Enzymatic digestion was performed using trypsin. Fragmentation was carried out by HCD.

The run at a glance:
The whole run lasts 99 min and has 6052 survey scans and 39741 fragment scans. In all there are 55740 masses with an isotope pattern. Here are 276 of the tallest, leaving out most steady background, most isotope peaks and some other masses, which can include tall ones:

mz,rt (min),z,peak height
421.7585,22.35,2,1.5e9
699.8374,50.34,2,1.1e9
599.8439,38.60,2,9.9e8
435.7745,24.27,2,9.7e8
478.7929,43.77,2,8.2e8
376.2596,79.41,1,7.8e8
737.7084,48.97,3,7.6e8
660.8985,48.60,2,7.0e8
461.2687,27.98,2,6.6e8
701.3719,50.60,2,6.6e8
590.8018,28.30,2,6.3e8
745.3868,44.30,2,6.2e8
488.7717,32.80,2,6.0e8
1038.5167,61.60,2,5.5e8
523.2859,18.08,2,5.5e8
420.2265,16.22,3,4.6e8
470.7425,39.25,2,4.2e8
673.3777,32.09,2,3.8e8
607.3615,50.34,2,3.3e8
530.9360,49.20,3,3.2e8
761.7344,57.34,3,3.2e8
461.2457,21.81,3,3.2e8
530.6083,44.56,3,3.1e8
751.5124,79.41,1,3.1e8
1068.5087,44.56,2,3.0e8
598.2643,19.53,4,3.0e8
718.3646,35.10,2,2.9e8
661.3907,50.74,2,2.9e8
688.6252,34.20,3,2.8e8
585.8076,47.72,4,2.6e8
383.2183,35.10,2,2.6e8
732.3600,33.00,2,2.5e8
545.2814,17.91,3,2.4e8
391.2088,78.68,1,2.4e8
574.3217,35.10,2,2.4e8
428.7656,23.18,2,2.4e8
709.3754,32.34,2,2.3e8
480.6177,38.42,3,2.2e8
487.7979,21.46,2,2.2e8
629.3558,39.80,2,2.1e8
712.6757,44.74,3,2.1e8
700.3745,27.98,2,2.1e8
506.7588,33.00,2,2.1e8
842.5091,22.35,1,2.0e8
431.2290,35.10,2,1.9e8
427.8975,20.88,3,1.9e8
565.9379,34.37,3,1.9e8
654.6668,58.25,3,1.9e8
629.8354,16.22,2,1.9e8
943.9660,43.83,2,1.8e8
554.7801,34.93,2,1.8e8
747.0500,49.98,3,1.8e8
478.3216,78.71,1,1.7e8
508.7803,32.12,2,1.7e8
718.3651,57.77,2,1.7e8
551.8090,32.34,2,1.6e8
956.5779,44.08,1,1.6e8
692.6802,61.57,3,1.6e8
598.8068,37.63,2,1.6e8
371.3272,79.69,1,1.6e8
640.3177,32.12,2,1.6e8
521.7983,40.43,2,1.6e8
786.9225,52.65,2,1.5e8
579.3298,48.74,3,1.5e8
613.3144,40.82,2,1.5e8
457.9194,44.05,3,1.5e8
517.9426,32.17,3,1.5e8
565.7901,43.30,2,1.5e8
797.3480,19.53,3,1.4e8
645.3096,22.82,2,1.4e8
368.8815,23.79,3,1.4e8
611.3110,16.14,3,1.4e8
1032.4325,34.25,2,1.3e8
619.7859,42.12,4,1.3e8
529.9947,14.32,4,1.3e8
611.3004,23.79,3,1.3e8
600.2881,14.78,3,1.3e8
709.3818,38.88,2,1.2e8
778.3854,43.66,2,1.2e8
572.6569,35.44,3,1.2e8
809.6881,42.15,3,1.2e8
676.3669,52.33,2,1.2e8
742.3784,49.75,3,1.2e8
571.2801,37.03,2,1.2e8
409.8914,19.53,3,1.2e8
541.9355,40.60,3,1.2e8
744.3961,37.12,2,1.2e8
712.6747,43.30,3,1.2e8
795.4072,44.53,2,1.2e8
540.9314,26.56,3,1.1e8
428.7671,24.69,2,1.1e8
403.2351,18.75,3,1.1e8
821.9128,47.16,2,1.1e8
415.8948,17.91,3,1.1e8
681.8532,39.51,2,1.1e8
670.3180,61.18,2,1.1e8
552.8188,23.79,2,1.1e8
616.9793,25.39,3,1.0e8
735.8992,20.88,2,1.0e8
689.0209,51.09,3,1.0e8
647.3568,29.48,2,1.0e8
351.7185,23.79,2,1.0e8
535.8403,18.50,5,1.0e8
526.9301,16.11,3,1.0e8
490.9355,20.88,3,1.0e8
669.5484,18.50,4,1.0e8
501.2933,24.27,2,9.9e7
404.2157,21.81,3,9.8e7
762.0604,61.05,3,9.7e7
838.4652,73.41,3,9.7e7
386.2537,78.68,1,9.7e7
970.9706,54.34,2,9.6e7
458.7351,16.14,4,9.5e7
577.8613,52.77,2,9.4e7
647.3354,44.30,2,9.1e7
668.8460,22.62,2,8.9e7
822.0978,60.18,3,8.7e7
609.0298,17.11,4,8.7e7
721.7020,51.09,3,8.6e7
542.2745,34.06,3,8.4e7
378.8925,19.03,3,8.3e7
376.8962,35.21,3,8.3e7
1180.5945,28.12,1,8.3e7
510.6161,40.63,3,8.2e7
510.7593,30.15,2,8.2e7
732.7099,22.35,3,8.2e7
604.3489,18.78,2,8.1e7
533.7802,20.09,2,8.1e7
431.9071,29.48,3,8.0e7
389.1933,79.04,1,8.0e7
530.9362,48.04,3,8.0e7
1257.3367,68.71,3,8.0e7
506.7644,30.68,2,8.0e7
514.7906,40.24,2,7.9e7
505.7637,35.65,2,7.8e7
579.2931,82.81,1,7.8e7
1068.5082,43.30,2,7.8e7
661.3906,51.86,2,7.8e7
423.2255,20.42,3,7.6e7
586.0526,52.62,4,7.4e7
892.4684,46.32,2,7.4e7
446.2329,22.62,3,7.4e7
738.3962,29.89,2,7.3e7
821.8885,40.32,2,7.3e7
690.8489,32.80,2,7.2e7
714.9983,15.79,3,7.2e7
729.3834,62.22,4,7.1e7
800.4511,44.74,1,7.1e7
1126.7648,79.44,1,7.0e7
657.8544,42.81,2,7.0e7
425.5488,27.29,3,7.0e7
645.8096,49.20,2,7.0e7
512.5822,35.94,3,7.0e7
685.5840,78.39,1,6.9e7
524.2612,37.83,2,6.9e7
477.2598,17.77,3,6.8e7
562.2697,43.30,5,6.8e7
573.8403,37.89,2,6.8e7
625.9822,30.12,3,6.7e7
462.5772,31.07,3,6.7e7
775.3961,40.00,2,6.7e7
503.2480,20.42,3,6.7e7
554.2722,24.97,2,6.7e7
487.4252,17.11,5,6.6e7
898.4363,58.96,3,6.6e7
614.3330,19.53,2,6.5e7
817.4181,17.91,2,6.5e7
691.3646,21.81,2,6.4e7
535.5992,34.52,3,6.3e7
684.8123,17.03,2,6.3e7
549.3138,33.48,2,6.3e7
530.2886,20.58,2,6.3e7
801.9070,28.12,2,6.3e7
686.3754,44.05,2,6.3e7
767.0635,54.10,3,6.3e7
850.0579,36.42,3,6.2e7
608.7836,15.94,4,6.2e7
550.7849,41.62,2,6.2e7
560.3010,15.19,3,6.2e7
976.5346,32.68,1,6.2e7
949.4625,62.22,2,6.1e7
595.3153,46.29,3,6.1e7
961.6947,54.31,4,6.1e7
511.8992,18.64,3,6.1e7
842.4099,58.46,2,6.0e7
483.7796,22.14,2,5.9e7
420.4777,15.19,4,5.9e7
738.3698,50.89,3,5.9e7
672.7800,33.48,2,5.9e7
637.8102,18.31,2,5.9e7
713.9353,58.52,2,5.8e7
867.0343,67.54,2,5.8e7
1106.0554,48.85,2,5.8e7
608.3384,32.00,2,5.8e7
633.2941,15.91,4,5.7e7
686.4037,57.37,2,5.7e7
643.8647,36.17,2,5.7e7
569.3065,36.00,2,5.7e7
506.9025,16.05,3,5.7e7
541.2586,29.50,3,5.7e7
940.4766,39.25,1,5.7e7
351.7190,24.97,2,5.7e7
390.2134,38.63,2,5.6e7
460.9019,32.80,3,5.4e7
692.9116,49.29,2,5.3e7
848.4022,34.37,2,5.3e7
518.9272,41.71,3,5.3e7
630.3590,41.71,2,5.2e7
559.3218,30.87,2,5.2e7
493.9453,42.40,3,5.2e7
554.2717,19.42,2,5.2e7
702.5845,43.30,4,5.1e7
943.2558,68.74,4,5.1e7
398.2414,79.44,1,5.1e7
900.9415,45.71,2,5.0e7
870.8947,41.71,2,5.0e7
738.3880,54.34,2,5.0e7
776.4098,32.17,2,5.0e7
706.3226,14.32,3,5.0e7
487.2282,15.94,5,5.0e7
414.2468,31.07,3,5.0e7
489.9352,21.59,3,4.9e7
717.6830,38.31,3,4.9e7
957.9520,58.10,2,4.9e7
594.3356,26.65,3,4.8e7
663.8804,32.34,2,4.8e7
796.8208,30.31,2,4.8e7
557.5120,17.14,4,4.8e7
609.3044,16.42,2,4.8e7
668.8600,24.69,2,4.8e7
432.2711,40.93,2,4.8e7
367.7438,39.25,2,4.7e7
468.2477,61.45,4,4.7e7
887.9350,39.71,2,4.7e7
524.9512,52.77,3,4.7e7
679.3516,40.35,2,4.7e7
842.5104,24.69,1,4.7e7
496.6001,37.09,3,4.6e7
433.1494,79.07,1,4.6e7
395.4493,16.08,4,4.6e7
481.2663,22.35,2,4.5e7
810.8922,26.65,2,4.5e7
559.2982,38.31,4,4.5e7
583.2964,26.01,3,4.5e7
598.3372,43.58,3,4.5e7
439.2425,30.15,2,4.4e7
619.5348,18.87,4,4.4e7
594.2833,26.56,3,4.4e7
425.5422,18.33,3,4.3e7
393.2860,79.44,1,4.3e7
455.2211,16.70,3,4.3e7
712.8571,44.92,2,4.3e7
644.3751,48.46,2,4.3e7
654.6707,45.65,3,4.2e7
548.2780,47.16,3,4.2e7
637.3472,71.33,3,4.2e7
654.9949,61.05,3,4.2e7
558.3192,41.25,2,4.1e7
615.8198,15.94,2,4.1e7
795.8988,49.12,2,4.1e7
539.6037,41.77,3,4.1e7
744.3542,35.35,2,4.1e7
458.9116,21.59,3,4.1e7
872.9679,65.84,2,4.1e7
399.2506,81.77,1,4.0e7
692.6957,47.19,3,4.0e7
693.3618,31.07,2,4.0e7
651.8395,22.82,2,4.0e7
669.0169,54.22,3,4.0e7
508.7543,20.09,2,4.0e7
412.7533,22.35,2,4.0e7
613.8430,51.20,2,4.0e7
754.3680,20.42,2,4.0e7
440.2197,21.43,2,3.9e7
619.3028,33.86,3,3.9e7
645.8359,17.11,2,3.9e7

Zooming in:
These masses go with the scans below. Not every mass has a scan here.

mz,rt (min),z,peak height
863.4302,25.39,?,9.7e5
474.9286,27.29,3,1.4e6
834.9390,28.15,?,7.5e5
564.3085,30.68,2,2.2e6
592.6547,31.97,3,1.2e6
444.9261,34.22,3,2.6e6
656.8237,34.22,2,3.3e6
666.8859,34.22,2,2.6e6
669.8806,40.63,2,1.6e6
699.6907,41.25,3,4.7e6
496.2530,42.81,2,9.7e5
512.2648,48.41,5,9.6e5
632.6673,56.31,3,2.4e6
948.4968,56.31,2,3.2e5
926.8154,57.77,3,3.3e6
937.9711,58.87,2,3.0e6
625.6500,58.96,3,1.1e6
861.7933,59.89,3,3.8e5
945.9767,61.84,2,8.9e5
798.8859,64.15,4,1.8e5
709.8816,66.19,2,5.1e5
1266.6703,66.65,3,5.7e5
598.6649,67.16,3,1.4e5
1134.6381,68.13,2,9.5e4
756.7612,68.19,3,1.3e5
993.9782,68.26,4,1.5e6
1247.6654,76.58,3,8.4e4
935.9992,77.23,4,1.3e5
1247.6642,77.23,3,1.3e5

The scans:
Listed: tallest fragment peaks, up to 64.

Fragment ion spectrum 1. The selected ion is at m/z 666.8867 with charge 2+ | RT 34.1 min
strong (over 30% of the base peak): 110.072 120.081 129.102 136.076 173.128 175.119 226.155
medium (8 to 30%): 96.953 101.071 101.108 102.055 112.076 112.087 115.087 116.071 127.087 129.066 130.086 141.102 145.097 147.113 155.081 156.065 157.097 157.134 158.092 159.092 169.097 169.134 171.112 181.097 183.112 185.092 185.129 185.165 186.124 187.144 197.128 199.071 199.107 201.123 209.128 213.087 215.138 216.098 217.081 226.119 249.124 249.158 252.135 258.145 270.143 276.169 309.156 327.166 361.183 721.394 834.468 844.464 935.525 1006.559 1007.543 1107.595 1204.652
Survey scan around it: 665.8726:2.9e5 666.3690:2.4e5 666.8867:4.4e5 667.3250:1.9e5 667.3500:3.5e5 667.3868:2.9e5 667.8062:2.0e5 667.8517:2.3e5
Labelled peaks: 101.108: a1+, 112.087: imm(R-NH3), 120.081: imm(F), 158.092: y1-NH3+, 175.119: y1+, 209.128: b2-NH3+, 226.155: b2+, 252.135: internal PTA-H2O, 270.143: internal PTA, 276.169: y2+, 721.394: y6+, 834.468: y7+, 935.525: y8+, 1006.559: y9+, 1107.595: y10+, 1204.652: y11+
Rank 1: KPTATLAFLNTR
Assignment confidence: 0.99
Competing matches: none found

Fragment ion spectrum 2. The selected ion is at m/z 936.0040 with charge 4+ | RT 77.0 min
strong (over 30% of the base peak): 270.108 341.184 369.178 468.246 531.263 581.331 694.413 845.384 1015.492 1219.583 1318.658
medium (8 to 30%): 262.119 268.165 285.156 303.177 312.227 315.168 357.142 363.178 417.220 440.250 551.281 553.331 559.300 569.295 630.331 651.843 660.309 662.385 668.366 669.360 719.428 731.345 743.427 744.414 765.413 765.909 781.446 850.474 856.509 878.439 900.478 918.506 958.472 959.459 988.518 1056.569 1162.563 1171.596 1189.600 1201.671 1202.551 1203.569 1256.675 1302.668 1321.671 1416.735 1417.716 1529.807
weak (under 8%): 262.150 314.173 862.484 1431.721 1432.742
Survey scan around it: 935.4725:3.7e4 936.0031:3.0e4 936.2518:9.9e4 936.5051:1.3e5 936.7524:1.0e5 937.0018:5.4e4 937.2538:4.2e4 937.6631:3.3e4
Labelled peaks: 262.119: internal GFG, 268.165: internal PVA, 270.108: internal PGD, 285.156: internal GIN, 303.177: y2+, 312.227: internal VVI, 314.173: internal DVV, 315.168: internal SNL, 357.142: internal SPGD, 363.178: internal PAGH, 369.178: internal PGDV, 417.220: y3+, 468.246: internal PGDVV, 531.263: y4+, 551.281: b6-H2O+, 559.300: internal PAGHPV, 569.295: b6+, 581.331: internal PGDVVI, 660.309: y5+, 668.366: b7+, 731.345: y6+, 781.446: b8+, 845.384: y7+, 862.484: b18++, 878.439: y16-NH3++, 958.472: y8+, 1015.492: y9+, 1162.563: y10+, 1202.551: y11-NH3+, 1219.583: y11+, 1302.668: y25-H2O++, 1318.658: y12+, 1431.721: y13+
Rank 1: LSPGDVVIIPAGHPVAISASSNLNLVGFGINAENNQR
Assignment confidence: 0.90
Competing matches: none found

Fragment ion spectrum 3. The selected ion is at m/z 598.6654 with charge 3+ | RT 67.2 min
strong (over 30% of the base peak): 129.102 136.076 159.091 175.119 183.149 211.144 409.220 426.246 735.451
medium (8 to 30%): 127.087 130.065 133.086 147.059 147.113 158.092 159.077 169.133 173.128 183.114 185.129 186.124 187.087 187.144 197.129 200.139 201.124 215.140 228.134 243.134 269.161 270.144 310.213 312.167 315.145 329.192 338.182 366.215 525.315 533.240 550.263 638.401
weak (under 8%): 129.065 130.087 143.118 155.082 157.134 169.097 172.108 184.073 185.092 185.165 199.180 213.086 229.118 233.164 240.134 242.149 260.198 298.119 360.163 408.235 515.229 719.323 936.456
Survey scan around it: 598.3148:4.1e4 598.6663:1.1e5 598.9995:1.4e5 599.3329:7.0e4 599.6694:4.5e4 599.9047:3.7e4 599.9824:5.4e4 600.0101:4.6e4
Labelled peaks: 158.092: y1-NH3+, 159.077: b2+, 159.091: imm(W), 175.119: y1+, 310.213: internal VLP, 312.167: y3-NH3+, 329.192: y3+, 408.235: y4-H2O+, 409.220: y4-NH3+, 426.246: y4+, 515.229: b5-H2O+, 525.315: y5+, 533.240: b5+, 638.401: y6+, 719.323: b6+, 735.451: y7+
Rank 1: TGC(pam)SLWQVLPLVPPGR
Assignment confidence: 0.70
Competing matches: anything else - 0.30

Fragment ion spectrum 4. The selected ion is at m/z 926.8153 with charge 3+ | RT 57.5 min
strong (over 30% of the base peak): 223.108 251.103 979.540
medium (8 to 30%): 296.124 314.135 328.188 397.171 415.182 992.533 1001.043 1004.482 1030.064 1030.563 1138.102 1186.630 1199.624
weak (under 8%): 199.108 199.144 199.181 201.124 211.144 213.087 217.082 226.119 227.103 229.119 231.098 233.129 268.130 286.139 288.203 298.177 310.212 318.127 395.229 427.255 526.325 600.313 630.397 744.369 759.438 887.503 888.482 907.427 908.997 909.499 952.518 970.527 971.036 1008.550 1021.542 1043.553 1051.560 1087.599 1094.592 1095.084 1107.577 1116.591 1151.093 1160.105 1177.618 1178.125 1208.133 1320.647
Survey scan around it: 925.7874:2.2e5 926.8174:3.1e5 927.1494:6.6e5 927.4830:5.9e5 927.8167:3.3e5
Labelled peaks: no assignments
Rank 1: no confident match

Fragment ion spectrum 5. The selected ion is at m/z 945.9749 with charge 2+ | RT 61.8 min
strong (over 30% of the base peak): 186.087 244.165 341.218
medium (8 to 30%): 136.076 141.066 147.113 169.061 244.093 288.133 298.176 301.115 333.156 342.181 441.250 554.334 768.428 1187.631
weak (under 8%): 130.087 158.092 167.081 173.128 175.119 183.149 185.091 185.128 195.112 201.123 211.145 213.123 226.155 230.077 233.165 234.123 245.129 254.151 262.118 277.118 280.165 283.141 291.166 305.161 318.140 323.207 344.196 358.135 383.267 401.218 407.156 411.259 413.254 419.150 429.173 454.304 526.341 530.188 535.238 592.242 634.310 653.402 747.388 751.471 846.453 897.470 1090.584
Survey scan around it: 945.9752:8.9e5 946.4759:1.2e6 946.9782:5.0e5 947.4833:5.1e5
Labelled peaks: 130.087: y1-NH3+, 147.113: y1+, 158.092: a2+, 167.081: internal PS-H2O, 169.061: b2-NH3+, 173.128: internal LS-CO, 183.149: internal IP-CO, 185.091: internal PS, 186.087: b2+, 195.112: internal PP, 201.123: internal LS, 211.145: internal IP, 226.155: y2-H2O+, 234.123: internal NF-CO, 244.165: y2+, 262.118: internal NF, 277.118: internal FE, 280.165: internal PSL-H2O, 298.176: internal PSL, 305.161: a3+, 323.207: y3-H2O+, 333.156: b3+, 341.218: y3+, 411.259: internal PSLI, 454.304: y4+, 751.471: y7+
Rank 1: ANFLSSEDFEPSLIPPK
Assignment confidence: 0.80
Competing matches: anything else - 0.20

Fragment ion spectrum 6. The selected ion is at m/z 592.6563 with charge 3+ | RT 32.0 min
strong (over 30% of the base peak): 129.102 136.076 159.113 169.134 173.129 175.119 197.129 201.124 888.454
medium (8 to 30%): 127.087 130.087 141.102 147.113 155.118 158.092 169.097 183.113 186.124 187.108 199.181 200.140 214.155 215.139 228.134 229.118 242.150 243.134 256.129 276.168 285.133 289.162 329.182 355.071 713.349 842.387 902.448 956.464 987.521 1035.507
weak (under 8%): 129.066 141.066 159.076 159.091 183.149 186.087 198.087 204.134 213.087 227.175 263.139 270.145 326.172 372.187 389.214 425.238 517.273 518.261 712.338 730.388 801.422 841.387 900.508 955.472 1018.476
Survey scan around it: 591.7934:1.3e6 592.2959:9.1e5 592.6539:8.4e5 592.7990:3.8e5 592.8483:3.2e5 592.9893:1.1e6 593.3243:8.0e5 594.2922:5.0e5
Labelled peaks: 129.102: y1-H2O+, 130.087: y1-NH3+, 147.113: y1+, 159.113: a2+, 169.097: b2-H2O+, 186.124: y2-H2O+, 187.108: b2+, 204.134: y2+, 256.129: b3-H2O+, 329.182: internal SLQ, 372.187: y4-NH3+, 389.214: y4+, 518.261: y10++, 1018.476: y10-NH3+, 1035.507: y10+
Rank 1: SVSLQLISATK(cam)SDANGK
Assignment confidence: 0.30
Competing matches: SVSLQLISATKSD(cam)ANGK - 0.05; anything else - 0.65

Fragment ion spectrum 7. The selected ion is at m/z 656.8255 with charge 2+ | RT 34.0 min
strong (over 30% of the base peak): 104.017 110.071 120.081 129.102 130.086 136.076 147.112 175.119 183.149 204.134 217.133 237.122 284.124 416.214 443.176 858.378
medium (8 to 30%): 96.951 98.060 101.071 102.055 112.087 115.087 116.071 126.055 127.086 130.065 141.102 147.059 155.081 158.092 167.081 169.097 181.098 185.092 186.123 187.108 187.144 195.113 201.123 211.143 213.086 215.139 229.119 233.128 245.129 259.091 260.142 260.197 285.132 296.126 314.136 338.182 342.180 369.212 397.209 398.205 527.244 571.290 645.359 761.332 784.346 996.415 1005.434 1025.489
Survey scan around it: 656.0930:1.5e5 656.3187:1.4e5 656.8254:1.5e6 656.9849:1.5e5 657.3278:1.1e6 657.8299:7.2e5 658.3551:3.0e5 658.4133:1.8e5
Labelled peaks: 102.055: imm(E), 120.081: imm(F), 129.102: y1-H2O+, 130.086: y1-NH3+, 147.112: y1+, 183.149: a2+, 186.123: y2-H2O+, 187.108: y2-NH3+, 204.134: y2+, 211.143: b2+, 296.126: internal PSE-H2O, 314.136: internal PSE, 342.180: internal PPF, 398.205: y4-H2O+, 416.214: y4+, 443.176: internal PSEE, 527.244: y5-H2O+, 761.332: y7+, 858.378: y8+
Rank 1: LPPFPSEEPDGK
Assignment confidence: 0.99
Competing matches: none found

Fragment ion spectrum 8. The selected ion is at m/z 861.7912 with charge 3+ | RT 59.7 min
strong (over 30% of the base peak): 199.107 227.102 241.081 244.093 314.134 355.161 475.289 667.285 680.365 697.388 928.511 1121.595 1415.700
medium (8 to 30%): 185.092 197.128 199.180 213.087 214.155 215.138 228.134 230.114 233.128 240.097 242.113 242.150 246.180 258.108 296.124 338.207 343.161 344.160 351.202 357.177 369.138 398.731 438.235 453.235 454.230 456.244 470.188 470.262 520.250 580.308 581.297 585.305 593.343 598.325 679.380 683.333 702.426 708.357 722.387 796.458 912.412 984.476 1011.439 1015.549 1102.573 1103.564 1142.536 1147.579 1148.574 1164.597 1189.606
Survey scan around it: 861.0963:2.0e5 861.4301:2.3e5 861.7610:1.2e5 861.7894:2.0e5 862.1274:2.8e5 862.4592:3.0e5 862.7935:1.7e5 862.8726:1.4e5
Labelled peaks: 214.155: a2+, 230.114: internal SAA, 242.150: b2+, 246.180: y2+, 296.124: internal PES-H2O, 314.134: internal PES, 338.207: b3-NH3+, 343.161: internal DQV, 355.161: internal PEQ, 357.177: internal IDQ, 453.235: b4-NH3+, 454.230: internal PEQV, 456.244: y9-NH3++, 470.262: b4+, 475.289: y5+, 580.308: b5-H2O+, 581.297: b5-NH3+, 598.325: b5+, 679.380: b6-H2O+, 680.365: b6-NH3+, 697.388: b6+, 708.357: y14++, 796.458: b7+, 928.511: y9+, 1015.549: y10+, 1102.573: y11+, 1189.606: y12+, 1415.700: y14+
Rank 1: QLIDQVVSTALPESSSPEQVSAAVK
Assignment confidence: 0.99
Competing matches: none found

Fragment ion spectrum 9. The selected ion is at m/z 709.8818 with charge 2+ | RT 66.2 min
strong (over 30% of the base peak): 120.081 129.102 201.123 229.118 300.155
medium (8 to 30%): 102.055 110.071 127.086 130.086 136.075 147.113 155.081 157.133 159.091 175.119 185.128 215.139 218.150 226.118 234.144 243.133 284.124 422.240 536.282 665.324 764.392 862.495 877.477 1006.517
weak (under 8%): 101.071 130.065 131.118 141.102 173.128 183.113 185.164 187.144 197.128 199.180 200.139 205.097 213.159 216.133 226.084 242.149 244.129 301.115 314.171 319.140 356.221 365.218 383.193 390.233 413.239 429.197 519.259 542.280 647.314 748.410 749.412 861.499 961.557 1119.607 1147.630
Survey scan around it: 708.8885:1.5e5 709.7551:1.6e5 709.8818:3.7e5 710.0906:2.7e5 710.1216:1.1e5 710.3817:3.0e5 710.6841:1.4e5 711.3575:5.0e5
Labelled peaks: 102.055: imm(E), 120.081: imm(F), 129.102: y1-H2O+, 130.086: y1-NH3+, 147.113: y1+, 157.133: internal LA-CO, 185.128: internal LA, 185.164: internal LV-CO, 200.139: y2-H2O+, 201.123: a2+, 205.097: internal GF, 213.159: internal LV, 215.139: internal LE-CO, 218.150: y2+, 229.118: b2+, 243.133: internal LE, 300.155: b3+, 301.115: internal ENG, 314.171: internal ALE, 319.140: internal NGF, 365.218: y3+, 413.239: b4+, 422.240: y4+, 519.259: y5-NH3+, 536.282: y5+, 542.280: b5+, 647.314: y6-H2O+, 665.324: y6+, 764.392: y7+, 877.477: y8+, 1006.517: y9+, 1119.607: y10+
Rank 1: DLALELVENGFAK
Assignment confidence: 0.99
Competing matches: none found

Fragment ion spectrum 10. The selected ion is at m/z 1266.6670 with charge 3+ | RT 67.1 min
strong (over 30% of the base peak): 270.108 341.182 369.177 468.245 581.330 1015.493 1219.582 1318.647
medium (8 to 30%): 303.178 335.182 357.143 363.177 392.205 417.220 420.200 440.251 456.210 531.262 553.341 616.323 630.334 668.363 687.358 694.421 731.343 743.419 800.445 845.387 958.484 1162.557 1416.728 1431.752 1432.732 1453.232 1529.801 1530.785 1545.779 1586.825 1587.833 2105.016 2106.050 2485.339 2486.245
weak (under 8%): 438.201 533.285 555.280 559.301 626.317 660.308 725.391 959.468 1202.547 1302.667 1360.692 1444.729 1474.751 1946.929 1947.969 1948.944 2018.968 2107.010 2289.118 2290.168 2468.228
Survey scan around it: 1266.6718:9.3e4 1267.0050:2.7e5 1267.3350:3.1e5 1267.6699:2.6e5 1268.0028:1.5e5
Compared with scan 2, the neutral mass is about 56.99 Da heavier. The peaks in common include that scan's y6+, y7+, y8+, y9+, y10+, y11+, y12+ and y13+.
Labelled peaks: 270.108: internal PGD, 303.178: y2+, 357.143: internal SPGD, 363.177: internal PAGH, 369.177: internal PGDV, 417.220: y3+, 468.245: internal PGDVV, 531.262: y4+, 559.301: internal PAGHPV, 581.330: internal PGDVVI, 626.317: b6+, 660.308: y5+, 725.391: b7+, 731.343: y6+, 845.387: y7+, 958.484: y8+, 1015.493: y9+, 1162.557: y10+, 1202.547: y11-NH3+, 1219.582: y11+, 1302.667: y25-H2O++, 1318.647: y12+, 1431.752: y13+, 1545.779: y14+, 1586.825: y31++, 2105.016: y20+, 2468.228: y24-NH3+
Rank 1: (cam)-LSPGDVVIIPAGHPVAISASSNLNLVGFGINAENNQR
Assignment confidence: 0.50
Competing matches: LSPGD(cam)VVIIPAGHPVAISASSNLNLVGFGINAENNQR - 0.10; anything else - 0.40

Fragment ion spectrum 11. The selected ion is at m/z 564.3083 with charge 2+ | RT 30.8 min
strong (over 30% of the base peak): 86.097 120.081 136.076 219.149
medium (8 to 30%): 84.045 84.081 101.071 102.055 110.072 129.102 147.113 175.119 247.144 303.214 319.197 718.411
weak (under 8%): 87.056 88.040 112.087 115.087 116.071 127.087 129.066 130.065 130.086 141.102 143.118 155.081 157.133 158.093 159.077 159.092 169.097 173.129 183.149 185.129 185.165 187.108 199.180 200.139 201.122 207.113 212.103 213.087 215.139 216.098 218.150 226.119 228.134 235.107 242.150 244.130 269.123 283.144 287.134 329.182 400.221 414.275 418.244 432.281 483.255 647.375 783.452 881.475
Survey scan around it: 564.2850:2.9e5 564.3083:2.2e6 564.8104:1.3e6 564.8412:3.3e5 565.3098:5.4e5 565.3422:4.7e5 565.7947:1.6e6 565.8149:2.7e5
Labelled peaks: 84.045: imm(Q-NH3), 84.081: imm(K-NH3), 86.097: imm(L/I), 101.071: imm(Q), 120.081: imm(F), 129.102: y1-H2O+, 130.086: y1-NH3+, 136.076: imm(Y), 147.113: y1+, 159.077: internal AS, 200.139: y2-H2O+, 201.122: y2-NH3+, 207.113: internal YA-CO, 215.139: internal LT, 216.098: internal SQ, 218.150: y2+, 219.149: a2+, 235.107: internal YA, 242.150: internal QL, 247.144: b2+, 269.123: internal ASQ-H2O, 287.134: internal ASQ, 319.197: y3+, 329.182: internal SQL, 400.221: internal ASQL, 414.275: y4-H2O+, 432.281: y4+, 647.375: y6+, 718.411: y7+, 881.475: y8+
Rank 1: VFYASQLTAK
Assignment confidence: 0.50
Competing matches: VFYASQITAK - 0.50

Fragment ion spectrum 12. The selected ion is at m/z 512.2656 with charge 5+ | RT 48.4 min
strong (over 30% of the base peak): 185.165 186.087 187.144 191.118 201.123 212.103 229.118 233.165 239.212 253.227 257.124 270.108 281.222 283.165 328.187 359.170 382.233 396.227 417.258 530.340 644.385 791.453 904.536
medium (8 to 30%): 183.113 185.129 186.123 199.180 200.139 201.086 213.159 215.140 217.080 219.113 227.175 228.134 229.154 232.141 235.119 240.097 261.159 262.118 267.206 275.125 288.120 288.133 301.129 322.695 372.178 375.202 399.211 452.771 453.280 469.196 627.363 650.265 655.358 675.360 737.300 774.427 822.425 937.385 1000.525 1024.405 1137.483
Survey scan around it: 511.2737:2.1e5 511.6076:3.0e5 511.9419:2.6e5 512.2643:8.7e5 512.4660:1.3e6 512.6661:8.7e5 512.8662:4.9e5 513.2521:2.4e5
Labelled peaks: 186.087: b2+, 232.141: y2+, 240.097: b3-NH3+, 257.124: b3+, 270.108: internal SEA-H2O, 288.120: internal SEA, 322.695: y5++, 372.178: internal PHH, 375.202: internal LFN, 396.227: y6++, 417.258: y3+, 452.771: y7++, 530.340: y4+, 627.363: y5-NH3+, 644.385: y5+, 650.265: internal PHHYD, 737.300: internal PHHYDS, 774.427: y6-NH3+, 791.453: y6+, 904.536: y7+
Rank 1: ANAFLSPHHYDSEAILFNIK(cam)GR
Assignment confidence: 0.40
Competing matches: anything else - 0.60

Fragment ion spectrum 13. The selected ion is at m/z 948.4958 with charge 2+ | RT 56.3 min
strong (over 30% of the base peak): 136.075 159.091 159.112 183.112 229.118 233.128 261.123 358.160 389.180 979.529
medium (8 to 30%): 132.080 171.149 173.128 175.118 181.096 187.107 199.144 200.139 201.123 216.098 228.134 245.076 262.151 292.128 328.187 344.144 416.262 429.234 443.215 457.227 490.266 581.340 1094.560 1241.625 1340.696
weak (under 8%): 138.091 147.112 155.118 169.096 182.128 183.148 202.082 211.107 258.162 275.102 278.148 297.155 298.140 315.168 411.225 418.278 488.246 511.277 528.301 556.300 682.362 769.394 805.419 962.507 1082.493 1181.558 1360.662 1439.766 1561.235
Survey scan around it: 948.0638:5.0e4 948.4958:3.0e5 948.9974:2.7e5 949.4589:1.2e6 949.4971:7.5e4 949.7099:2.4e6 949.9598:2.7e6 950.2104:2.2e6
Labelled peaks: 175.118: y1+, 201.123: a2+, 211.107: b2-H2O+, 229.118: b2+, 328.187: internal EVV, 344.144: internal DEV, 358.160: b3+, 416.262: y3+, 429.234: a4+, 443.215: internal DEVV, 457.227: b4+, 490.266: y8++, 528.301: a5+, 556.300: b5+, 682.362: y5+, 769.394: y6+, 962.507: y8-NH3+, 979.529: y8+, 1094.560: y9+, 1241.625: y10+, 1340.696: y11+, 1439.766: y12+
Rank 1: LDEVVVFDPLSHEQLR
Assignment confidence: 0.99
Competing matches: none found

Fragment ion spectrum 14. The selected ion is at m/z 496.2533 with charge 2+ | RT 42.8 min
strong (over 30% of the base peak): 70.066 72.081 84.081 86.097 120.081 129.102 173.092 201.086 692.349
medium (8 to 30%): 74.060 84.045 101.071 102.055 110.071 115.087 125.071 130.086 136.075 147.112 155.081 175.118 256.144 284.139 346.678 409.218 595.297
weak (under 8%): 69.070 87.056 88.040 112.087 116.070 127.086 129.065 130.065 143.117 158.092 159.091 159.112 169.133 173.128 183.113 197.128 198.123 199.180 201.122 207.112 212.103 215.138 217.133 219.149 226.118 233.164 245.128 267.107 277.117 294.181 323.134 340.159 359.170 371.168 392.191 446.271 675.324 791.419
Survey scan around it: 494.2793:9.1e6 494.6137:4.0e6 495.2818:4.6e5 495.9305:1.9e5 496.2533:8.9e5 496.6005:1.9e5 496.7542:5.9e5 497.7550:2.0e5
Labelled peaks: 70.066: imm(P), 72.081: imm(V), 84.045: imm(E-H2O), 102.055: imm(E), 112.087: imm(R-NH3), 120.081: imm(F), 158.092: y1-NH3+, 159.091: imm(W), 169.133: internal VP-CO, 173.092: a2+, 175.118: y1+, 197.128: internal VP, 201.086: b2+, 256.144: internal PW-CO, 284.139: internal PW, 346.678: y5++, 371.168: internal PWS, 392.191: y3-NH3+, 409.218: y3+, 595.297: y4+, 675.324: y5-NH3+, 692.349: y5+, 791.419: y6+
Rank 1: AEVPWSFR
Assignment confidence: 0.99
Competing matches: none found

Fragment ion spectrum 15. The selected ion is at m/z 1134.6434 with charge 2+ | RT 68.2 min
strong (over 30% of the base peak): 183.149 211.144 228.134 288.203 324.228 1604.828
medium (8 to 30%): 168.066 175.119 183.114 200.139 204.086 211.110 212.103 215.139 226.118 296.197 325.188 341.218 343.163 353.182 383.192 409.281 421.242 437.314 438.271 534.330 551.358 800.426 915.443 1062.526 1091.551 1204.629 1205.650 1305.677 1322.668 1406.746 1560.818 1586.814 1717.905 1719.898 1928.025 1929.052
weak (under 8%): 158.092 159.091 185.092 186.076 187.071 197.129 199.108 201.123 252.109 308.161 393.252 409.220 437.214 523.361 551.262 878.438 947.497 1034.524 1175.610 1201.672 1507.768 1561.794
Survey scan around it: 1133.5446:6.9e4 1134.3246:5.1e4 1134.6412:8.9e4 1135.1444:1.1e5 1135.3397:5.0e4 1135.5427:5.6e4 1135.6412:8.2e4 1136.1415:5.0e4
Labelled peaks: 158.092: y1-NH3+, 175.119: y1+, 183.149: internal LP-CO, 187.071: internal AD, 197.129: internal TI-H2O, 199.108: internal PT, 200.139: a2+, 211.110: b2-NH3+, 211.144: internal LP, 215.139: internal TI, 226.118: internal PQ, 228.134: b2+, 288.203: y2+, 324.228: internal LPI, 325.188: internal NLP, 341.218: b3+, 421.242: b4-NH3+, 437.314: internal LPIL, 438.271: b4+, 523.361: a5+, 534.330: b5-NH3+, 551.358: b5+, 800.426: y7+, 947.497: y8+, 1034.524: y9+, 1091.551: y10+, 1204.629: y11+, 1305.677: y12+, 1507.768: y14+, 1586.814: y15-H2O+, 1604.828: y15+, 1717.905: y16+
Rank 1: LNLPILPTTTIGSFPQTADLR
Assignment confidence: 0.90
Competing matches: none found

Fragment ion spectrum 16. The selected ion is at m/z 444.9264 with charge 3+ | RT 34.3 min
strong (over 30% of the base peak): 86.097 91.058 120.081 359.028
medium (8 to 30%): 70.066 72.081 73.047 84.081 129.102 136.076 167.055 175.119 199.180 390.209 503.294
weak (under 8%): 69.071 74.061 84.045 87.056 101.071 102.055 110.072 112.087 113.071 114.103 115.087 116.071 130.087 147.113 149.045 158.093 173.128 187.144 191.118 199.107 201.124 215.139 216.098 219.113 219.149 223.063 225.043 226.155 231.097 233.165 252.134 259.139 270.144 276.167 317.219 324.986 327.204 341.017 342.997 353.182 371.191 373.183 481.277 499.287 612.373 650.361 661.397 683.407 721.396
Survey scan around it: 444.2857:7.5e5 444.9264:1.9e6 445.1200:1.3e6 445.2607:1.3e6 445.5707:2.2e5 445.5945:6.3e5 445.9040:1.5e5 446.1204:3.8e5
Same neutral mass as scan 1, at another charge and at about the same time. The peaks in common include that scan's b2+, y1+, y2+ and y6+.
Labelled peaks: 70.066: imm(P), 74.061: imm(T), 84.081: imm(K-NH3), 86.097: imm(L/I), 87.056: imm(N), 112.087: imm(R-NH3), 120.081: imm(F), 158.093: y1-NH3+, 175.119: y1+, 187.144: internal TL-CO, 191.118: internal AF-CO, 199.107: internal PT, 215.139: internal TL, 216.098: internal NT, 219.113: internal AF, 226.155: b2+, 252.134: internal PTA-H2O, 259.139: y2-NH3+, 270.144: internal PTA, 276.167: y2+, 327.204: b3+, 371.191: internal PTAT, 373.183: y3-NH3+, 390.209: y3+, 481.277: b5-H2O+, 499.287: b5+, 503.294: y4+, 612.373: b6+, 650.361: y5+, 683.407: b7+, 721.396: y6+
Rank 1: KPTATLAFLNTR
Assignment confidence: 0.99
Competing matches: none found

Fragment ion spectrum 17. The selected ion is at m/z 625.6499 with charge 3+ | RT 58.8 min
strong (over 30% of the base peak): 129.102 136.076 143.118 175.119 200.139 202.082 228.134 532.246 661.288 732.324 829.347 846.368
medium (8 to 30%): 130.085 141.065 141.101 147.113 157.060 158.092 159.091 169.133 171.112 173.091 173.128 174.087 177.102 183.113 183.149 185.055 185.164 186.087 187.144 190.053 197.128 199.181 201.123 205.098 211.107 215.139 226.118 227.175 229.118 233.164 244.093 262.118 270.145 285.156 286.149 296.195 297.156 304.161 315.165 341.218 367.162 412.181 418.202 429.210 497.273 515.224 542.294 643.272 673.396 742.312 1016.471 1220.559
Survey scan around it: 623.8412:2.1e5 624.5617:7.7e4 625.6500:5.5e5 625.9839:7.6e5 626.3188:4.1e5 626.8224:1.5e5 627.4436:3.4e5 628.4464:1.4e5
Labelled peaks: 143.118: internal LG-CO, 158.092: y1-NH3+, 171.112: internal LG, 174.087: a2+, 175.119: y1+, 177.102: internal GF-CO, 185.055: b2-NH3+, 186.087: internal NA, 199.181: internal LL-CO, 200.139: internal NL-CO, 202.082: b2+, 205.098: internal GF, 227.175: internal LL, 228.134: internal NL, 244.093: internal EN, 262.118: internal GFG, 285.156: internal GIN, 286.149: y2-H2O+, 297.156: b3-H2O+, 304.161: y2+, 315.165: b3+, 341.218: internal LNL, 412.181: b4-NH3+, 418.202: y3+, 429.210: b4+, 515.224: y4-NH3+, 532.246: y4+, 542.294: b5+, 643.272: y5-H2O+, 661.288: y5+, 732.324: y6+, 829.347: y7-NH3+, 846.368: y7+, 1016.471: y9+, 1220.559: y11+
Rank 1: SNLNLLGFGINAENNER
Assignment confidence: 0.99
Competing matches: none found

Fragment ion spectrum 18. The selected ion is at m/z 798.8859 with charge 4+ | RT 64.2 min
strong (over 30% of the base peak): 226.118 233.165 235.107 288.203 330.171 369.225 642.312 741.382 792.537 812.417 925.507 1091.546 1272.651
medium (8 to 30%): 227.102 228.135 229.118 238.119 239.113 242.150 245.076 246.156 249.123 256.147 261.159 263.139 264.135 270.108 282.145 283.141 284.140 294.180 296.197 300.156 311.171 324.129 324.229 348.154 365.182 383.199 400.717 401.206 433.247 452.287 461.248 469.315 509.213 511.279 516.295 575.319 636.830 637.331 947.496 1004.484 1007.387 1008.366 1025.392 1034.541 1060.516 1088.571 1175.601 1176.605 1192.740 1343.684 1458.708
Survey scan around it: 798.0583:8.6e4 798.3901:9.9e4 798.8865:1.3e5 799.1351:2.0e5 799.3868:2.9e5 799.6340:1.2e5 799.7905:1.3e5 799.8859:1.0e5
Labelled peaks: 246.156: y2+, 300.156: internal LDA, 324.129: b3+, 348.154: internal PSY, 509.213: b5+, 511.279: y4+, 636.830: y11++, 642.312: y5+, 741.382: y6+, 812.417: y7+, 925.507: y8+, 1007.387: b10-H2O+, 1008.366: b10-NH3+, 1025.392: b10+, 1088.571: y9+, 1175.601: y10+, 1176.605: y10+ iso1, 1272.651: y11+, 1343.684: y12+, 1458.708: y13+
Rank 1: GHENATDENGPWVITLDAPSYIAVMQHAR
Assignment confidence: 0.99
Competing matches: none found

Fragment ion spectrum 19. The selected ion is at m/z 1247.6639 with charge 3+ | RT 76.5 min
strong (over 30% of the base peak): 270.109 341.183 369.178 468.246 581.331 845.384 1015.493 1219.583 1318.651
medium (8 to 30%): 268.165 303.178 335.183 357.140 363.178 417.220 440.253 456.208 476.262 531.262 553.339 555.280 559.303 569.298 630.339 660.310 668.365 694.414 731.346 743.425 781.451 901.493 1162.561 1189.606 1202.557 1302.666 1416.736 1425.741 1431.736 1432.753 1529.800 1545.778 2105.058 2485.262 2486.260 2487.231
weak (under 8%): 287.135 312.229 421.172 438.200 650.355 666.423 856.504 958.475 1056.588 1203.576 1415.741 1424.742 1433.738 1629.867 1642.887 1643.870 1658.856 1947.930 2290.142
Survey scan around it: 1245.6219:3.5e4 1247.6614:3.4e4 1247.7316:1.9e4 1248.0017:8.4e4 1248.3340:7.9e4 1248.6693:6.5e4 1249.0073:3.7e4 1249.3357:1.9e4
The same neutral mass as scan 2, in a different charge state. The peaks in common include scan 2's y6+, y7+, y8+, y9+, y10+, y11+, y12+ and y13+.
Labelled peaks: 268.165: internal PVA, 270.109: internal PGD, 303.178: y2+, 312.229: internal VVI, 357.140: internal SPGD, 363.178: internal PAGH, 369.178: internal PGDV, 417.220: y3+, 468.246: internal PGDVV, 531.262: y4+, 559.303: internal PAGHPV, 569.298: b6+, 581.331: internal PGDVVI, 650.355: b7-H2O+, 660.310: y5+, 668.365: b7+, 731.346: y6+, 781.451: b8+, 845.384: y7+, 958.475: y8+, 1015.493: y9+, 1162.561: y10+, 1202.557: y11-NH3+, 1219.583: y11+, 1302.666: y25-H2O++, 1318.651: y12+, 1415.741: y28-NH3++, 1431.736: y13+, 1545.778: y14+, 1658.856: y15+, 2105.058: y20+, 2485.262: y24+, 2486.260: y24+ iso1
Rank 1: LSPGDVVIIPAGHPVAISASSNLNLVGFGINAENNQR
Assignment confidence: 0.99
Competing matches: none found

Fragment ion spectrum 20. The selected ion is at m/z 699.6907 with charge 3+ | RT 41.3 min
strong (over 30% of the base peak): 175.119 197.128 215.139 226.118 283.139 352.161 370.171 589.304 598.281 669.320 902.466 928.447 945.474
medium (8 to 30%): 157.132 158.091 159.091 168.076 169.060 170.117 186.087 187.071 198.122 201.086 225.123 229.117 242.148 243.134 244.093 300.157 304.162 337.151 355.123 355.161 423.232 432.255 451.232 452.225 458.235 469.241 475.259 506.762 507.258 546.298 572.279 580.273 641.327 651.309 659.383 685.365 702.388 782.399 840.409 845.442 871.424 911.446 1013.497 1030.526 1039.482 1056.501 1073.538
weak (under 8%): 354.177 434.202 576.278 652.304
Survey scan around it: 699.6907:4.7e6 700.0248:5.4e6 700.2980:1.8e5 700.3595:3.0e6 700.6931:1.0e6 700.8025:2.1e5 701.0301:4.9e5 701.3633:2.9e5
Labelled peaks: no assignments
Rank 1: no reliable match

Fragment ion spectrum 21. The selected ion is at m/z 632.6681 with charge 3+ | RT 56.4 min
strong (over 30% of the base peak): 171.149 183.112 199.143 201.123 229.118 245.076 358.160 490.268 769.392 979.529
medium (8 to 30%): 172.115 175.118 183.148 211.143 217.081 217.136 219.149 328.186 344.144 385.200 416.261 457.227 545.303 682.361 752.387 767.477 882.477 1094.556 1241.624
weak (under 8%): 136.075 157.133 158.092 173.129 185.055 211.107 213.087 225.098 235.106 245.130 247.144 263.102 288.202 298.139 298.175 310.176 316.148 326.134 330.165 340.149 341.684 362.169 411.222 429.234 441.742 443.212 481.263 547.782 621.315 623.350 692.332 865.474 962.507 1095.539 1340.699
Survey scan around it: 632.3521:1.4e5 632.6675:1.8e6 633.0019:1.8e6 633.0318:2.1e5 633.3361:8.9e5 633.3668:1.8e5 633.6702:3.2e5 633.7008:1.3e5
Same neutral mass as scan 13, in a different charge state and at about the same time. The peaks in common include scan 13's y3+, y5+, y6+, y8+, y8++, y9+, y10+ and y11+.
Labelled peaks: 158.092: y1-NH3+, 171.149: internal VV-CO, 175.118: y1+, 183.148: internal PL-CO, 199.143: internal VV, 201.123: a2+, 211.107: b2-H2O+, 211.143: internal PL, 213.087: internal DP, 217.081: internal DE-CO, 219.149: internal VF-CO, 225.098: internal SH, 229.118: b2+, 235.106: internal FD-CO, 245.076: internal DE, 247.144: internal VF, 263.102: internal FD, 288.202: y2+, 298.175: internal PLS, 310.176: internal EVV-H2O, 326.134: internal DEV-H2O, 328.186: internal EVV, 330.165: a3+, 340.149: b3-H2O+, 341.684: y5++, 344.144: internal DEV, 358.160: b3+, 362.169: internal VFD, 385.200: y6++, 416.261: y3+, 429.234: a4+, 441.742: y7++, 443.212: internal DEVV, 457.227: b4+, 481.263: y8-H2O++, 490.268: y8++, 545.303: y4+, 547.782: y9++, 621.315: y10++, 682.361: y5+, 692.332: internal PLSHEQ, 769.392: y6+, 882.477: y7+, 962.507: y8-NH3+, 979.529: y8+, 1094.556: y9+, 1241.624: y10+, 1340.699: y11+
Rank 1: LDEVVVFDPLSHEQLR
Assignment confidence: 0.99
Competing matches: none found

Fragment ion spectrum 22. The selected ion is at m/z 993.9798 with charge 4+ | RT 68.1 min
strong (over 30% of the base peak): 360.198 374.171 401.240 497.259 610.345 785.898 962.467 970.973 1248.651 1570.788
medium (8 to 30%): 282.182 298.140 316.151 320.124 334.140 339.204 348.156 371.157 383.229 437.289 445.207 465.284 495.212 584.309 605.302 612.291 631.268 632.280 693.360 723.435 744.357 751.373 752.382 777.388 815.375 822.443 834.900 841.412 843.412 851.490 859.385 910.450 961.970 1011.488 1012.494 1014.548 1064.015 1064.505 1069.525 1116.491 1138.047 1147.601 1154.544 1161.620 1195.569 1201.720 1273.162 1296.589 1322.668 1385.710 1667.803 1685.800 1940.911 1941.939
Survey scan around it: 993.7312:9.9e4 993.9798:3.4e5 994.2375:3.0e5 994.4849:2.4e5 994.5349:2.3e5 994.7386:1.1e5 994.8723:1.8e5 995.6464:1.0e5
Labelled peaks: 298.140: internal SID-H2O, 316.151: internal SID, 320.124: internal DFG, 334.140: internal FGE, 339.204: b4-H2O+, 348.156: internal FEA, 360.198: y3+, 371.157: internal DGTP, 374.171: internal PFE, 445.207: internal PFEA, 497.259: y4+, 584.309: internal PLPFE, 610.345: y5+, 693.360: y11++, 723.435: y6+, 777.388: y13-NH3++, 785.898: y13++, 822.443: b9-H2O+, 834.900: y14-NH3++, 843.412: y14++, 851.490: y7+, 961.970: y17-H2O++, 962.467: y17-NH3++, 970.973: y17++, 1014.548: y8+, 1064.015: y19++, 1161.620: y9+, 1248.651: y10+, 1385.710: y11+, 1570.788: y13+, 1667.803: y14-H2O+
Rank 1: GVSIDGTPLPFEAGEIDFGEPGTN(deam)GQHSFYQLIHQGR selected as M+1
Assignment confidence: 0.90
Competing matches: none found

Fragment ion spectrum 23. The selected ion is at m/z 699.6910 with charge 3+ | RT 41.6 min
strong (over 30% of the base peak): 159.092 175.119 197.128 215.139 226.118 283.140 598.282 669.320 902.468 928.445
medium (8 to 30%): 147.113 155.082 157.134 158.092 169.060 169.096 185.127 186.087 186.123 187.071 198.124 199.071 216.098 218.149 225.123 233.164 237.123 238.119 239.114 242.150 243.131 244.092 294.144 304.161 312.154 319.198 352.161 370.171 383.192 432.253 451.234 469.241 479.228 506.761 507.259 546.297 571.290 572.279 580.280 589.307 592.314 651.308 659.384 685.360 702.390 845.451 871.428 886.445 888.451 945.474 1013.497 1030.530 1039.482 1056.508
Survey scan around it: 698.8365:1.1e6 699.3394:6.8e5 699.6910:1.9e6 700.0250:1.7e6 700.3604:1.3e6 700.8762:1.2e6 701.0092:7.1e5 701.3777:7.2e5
Labelled peaks: no assignments
Rank 1: unidentified

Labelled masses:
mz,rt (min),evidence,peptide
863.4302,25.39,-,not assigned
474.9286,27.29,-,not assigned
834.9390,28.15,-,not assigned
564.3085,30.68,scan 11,VFYASQLTAK (I or L uncertain)
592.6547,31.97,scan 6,SVSLQLISATK(cam)SDANGK (only a guess)
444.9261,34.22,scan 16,KPTATLAFLNTR
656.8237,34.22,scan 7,LPPFPSEEPDGK
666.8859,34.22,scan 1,KPTATLAFLNTR
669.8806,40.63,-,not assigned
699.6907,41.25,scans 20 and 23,not assigned
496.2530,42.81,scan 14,AEVPWSFR
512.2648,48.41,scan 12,ANAFLSPHHYDSEAILFNIK(cam)GR (only a guess)
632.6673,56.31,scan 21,LDEVVVFDPLSHEQLR
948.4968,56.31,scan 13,LDEVVVFDPLSHEQLR
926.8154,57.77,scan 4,not assigned
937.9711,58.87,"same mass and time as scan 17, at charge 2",SNLNLLGFGINAENNER
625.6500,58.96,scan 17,SNLNLLGFGINAENNER
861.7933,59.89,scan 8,QLIDQVVSTALPESSSPEQVSAAVK
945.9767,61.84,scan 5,ANFLSSEDFEPSLIPPK (uncertain)
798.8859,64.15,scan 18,GHENATDENGPWVITLDAPSYIAVMQHAR
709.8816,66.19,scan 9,DLALELVENGFAK
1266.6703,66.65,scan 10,(cam)-LSPGDVVIIPAGHPVAISASSNLNLVGFGINAENNQR (uncertain)
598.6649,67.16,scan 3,TGC(pam)SLWQVLPLVPPGR (uncertain)
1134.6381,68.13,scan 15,LNLPILPTTTIGSFPQTADLR
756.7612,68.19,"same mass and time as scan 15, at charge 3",LNLPILPTTTIGSFPQTADLR
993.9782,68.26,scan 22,GVSIDGTPLPFEAGEIDFGEPGTN(deam)GQHSFYQLIHQGR selected as M+1
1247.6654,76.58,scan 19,LSPGDVVIIPAGHPVAISASSNLNLVGFGINAENNQR
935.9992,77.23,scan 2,LSPGDVVIIPAGHPVAISASSNLNLVGFGINAENNQR
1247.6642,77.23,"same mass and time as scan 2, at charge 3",LSPGDVVIIPAGHPVAISASSNLNLVGFGINAENNQR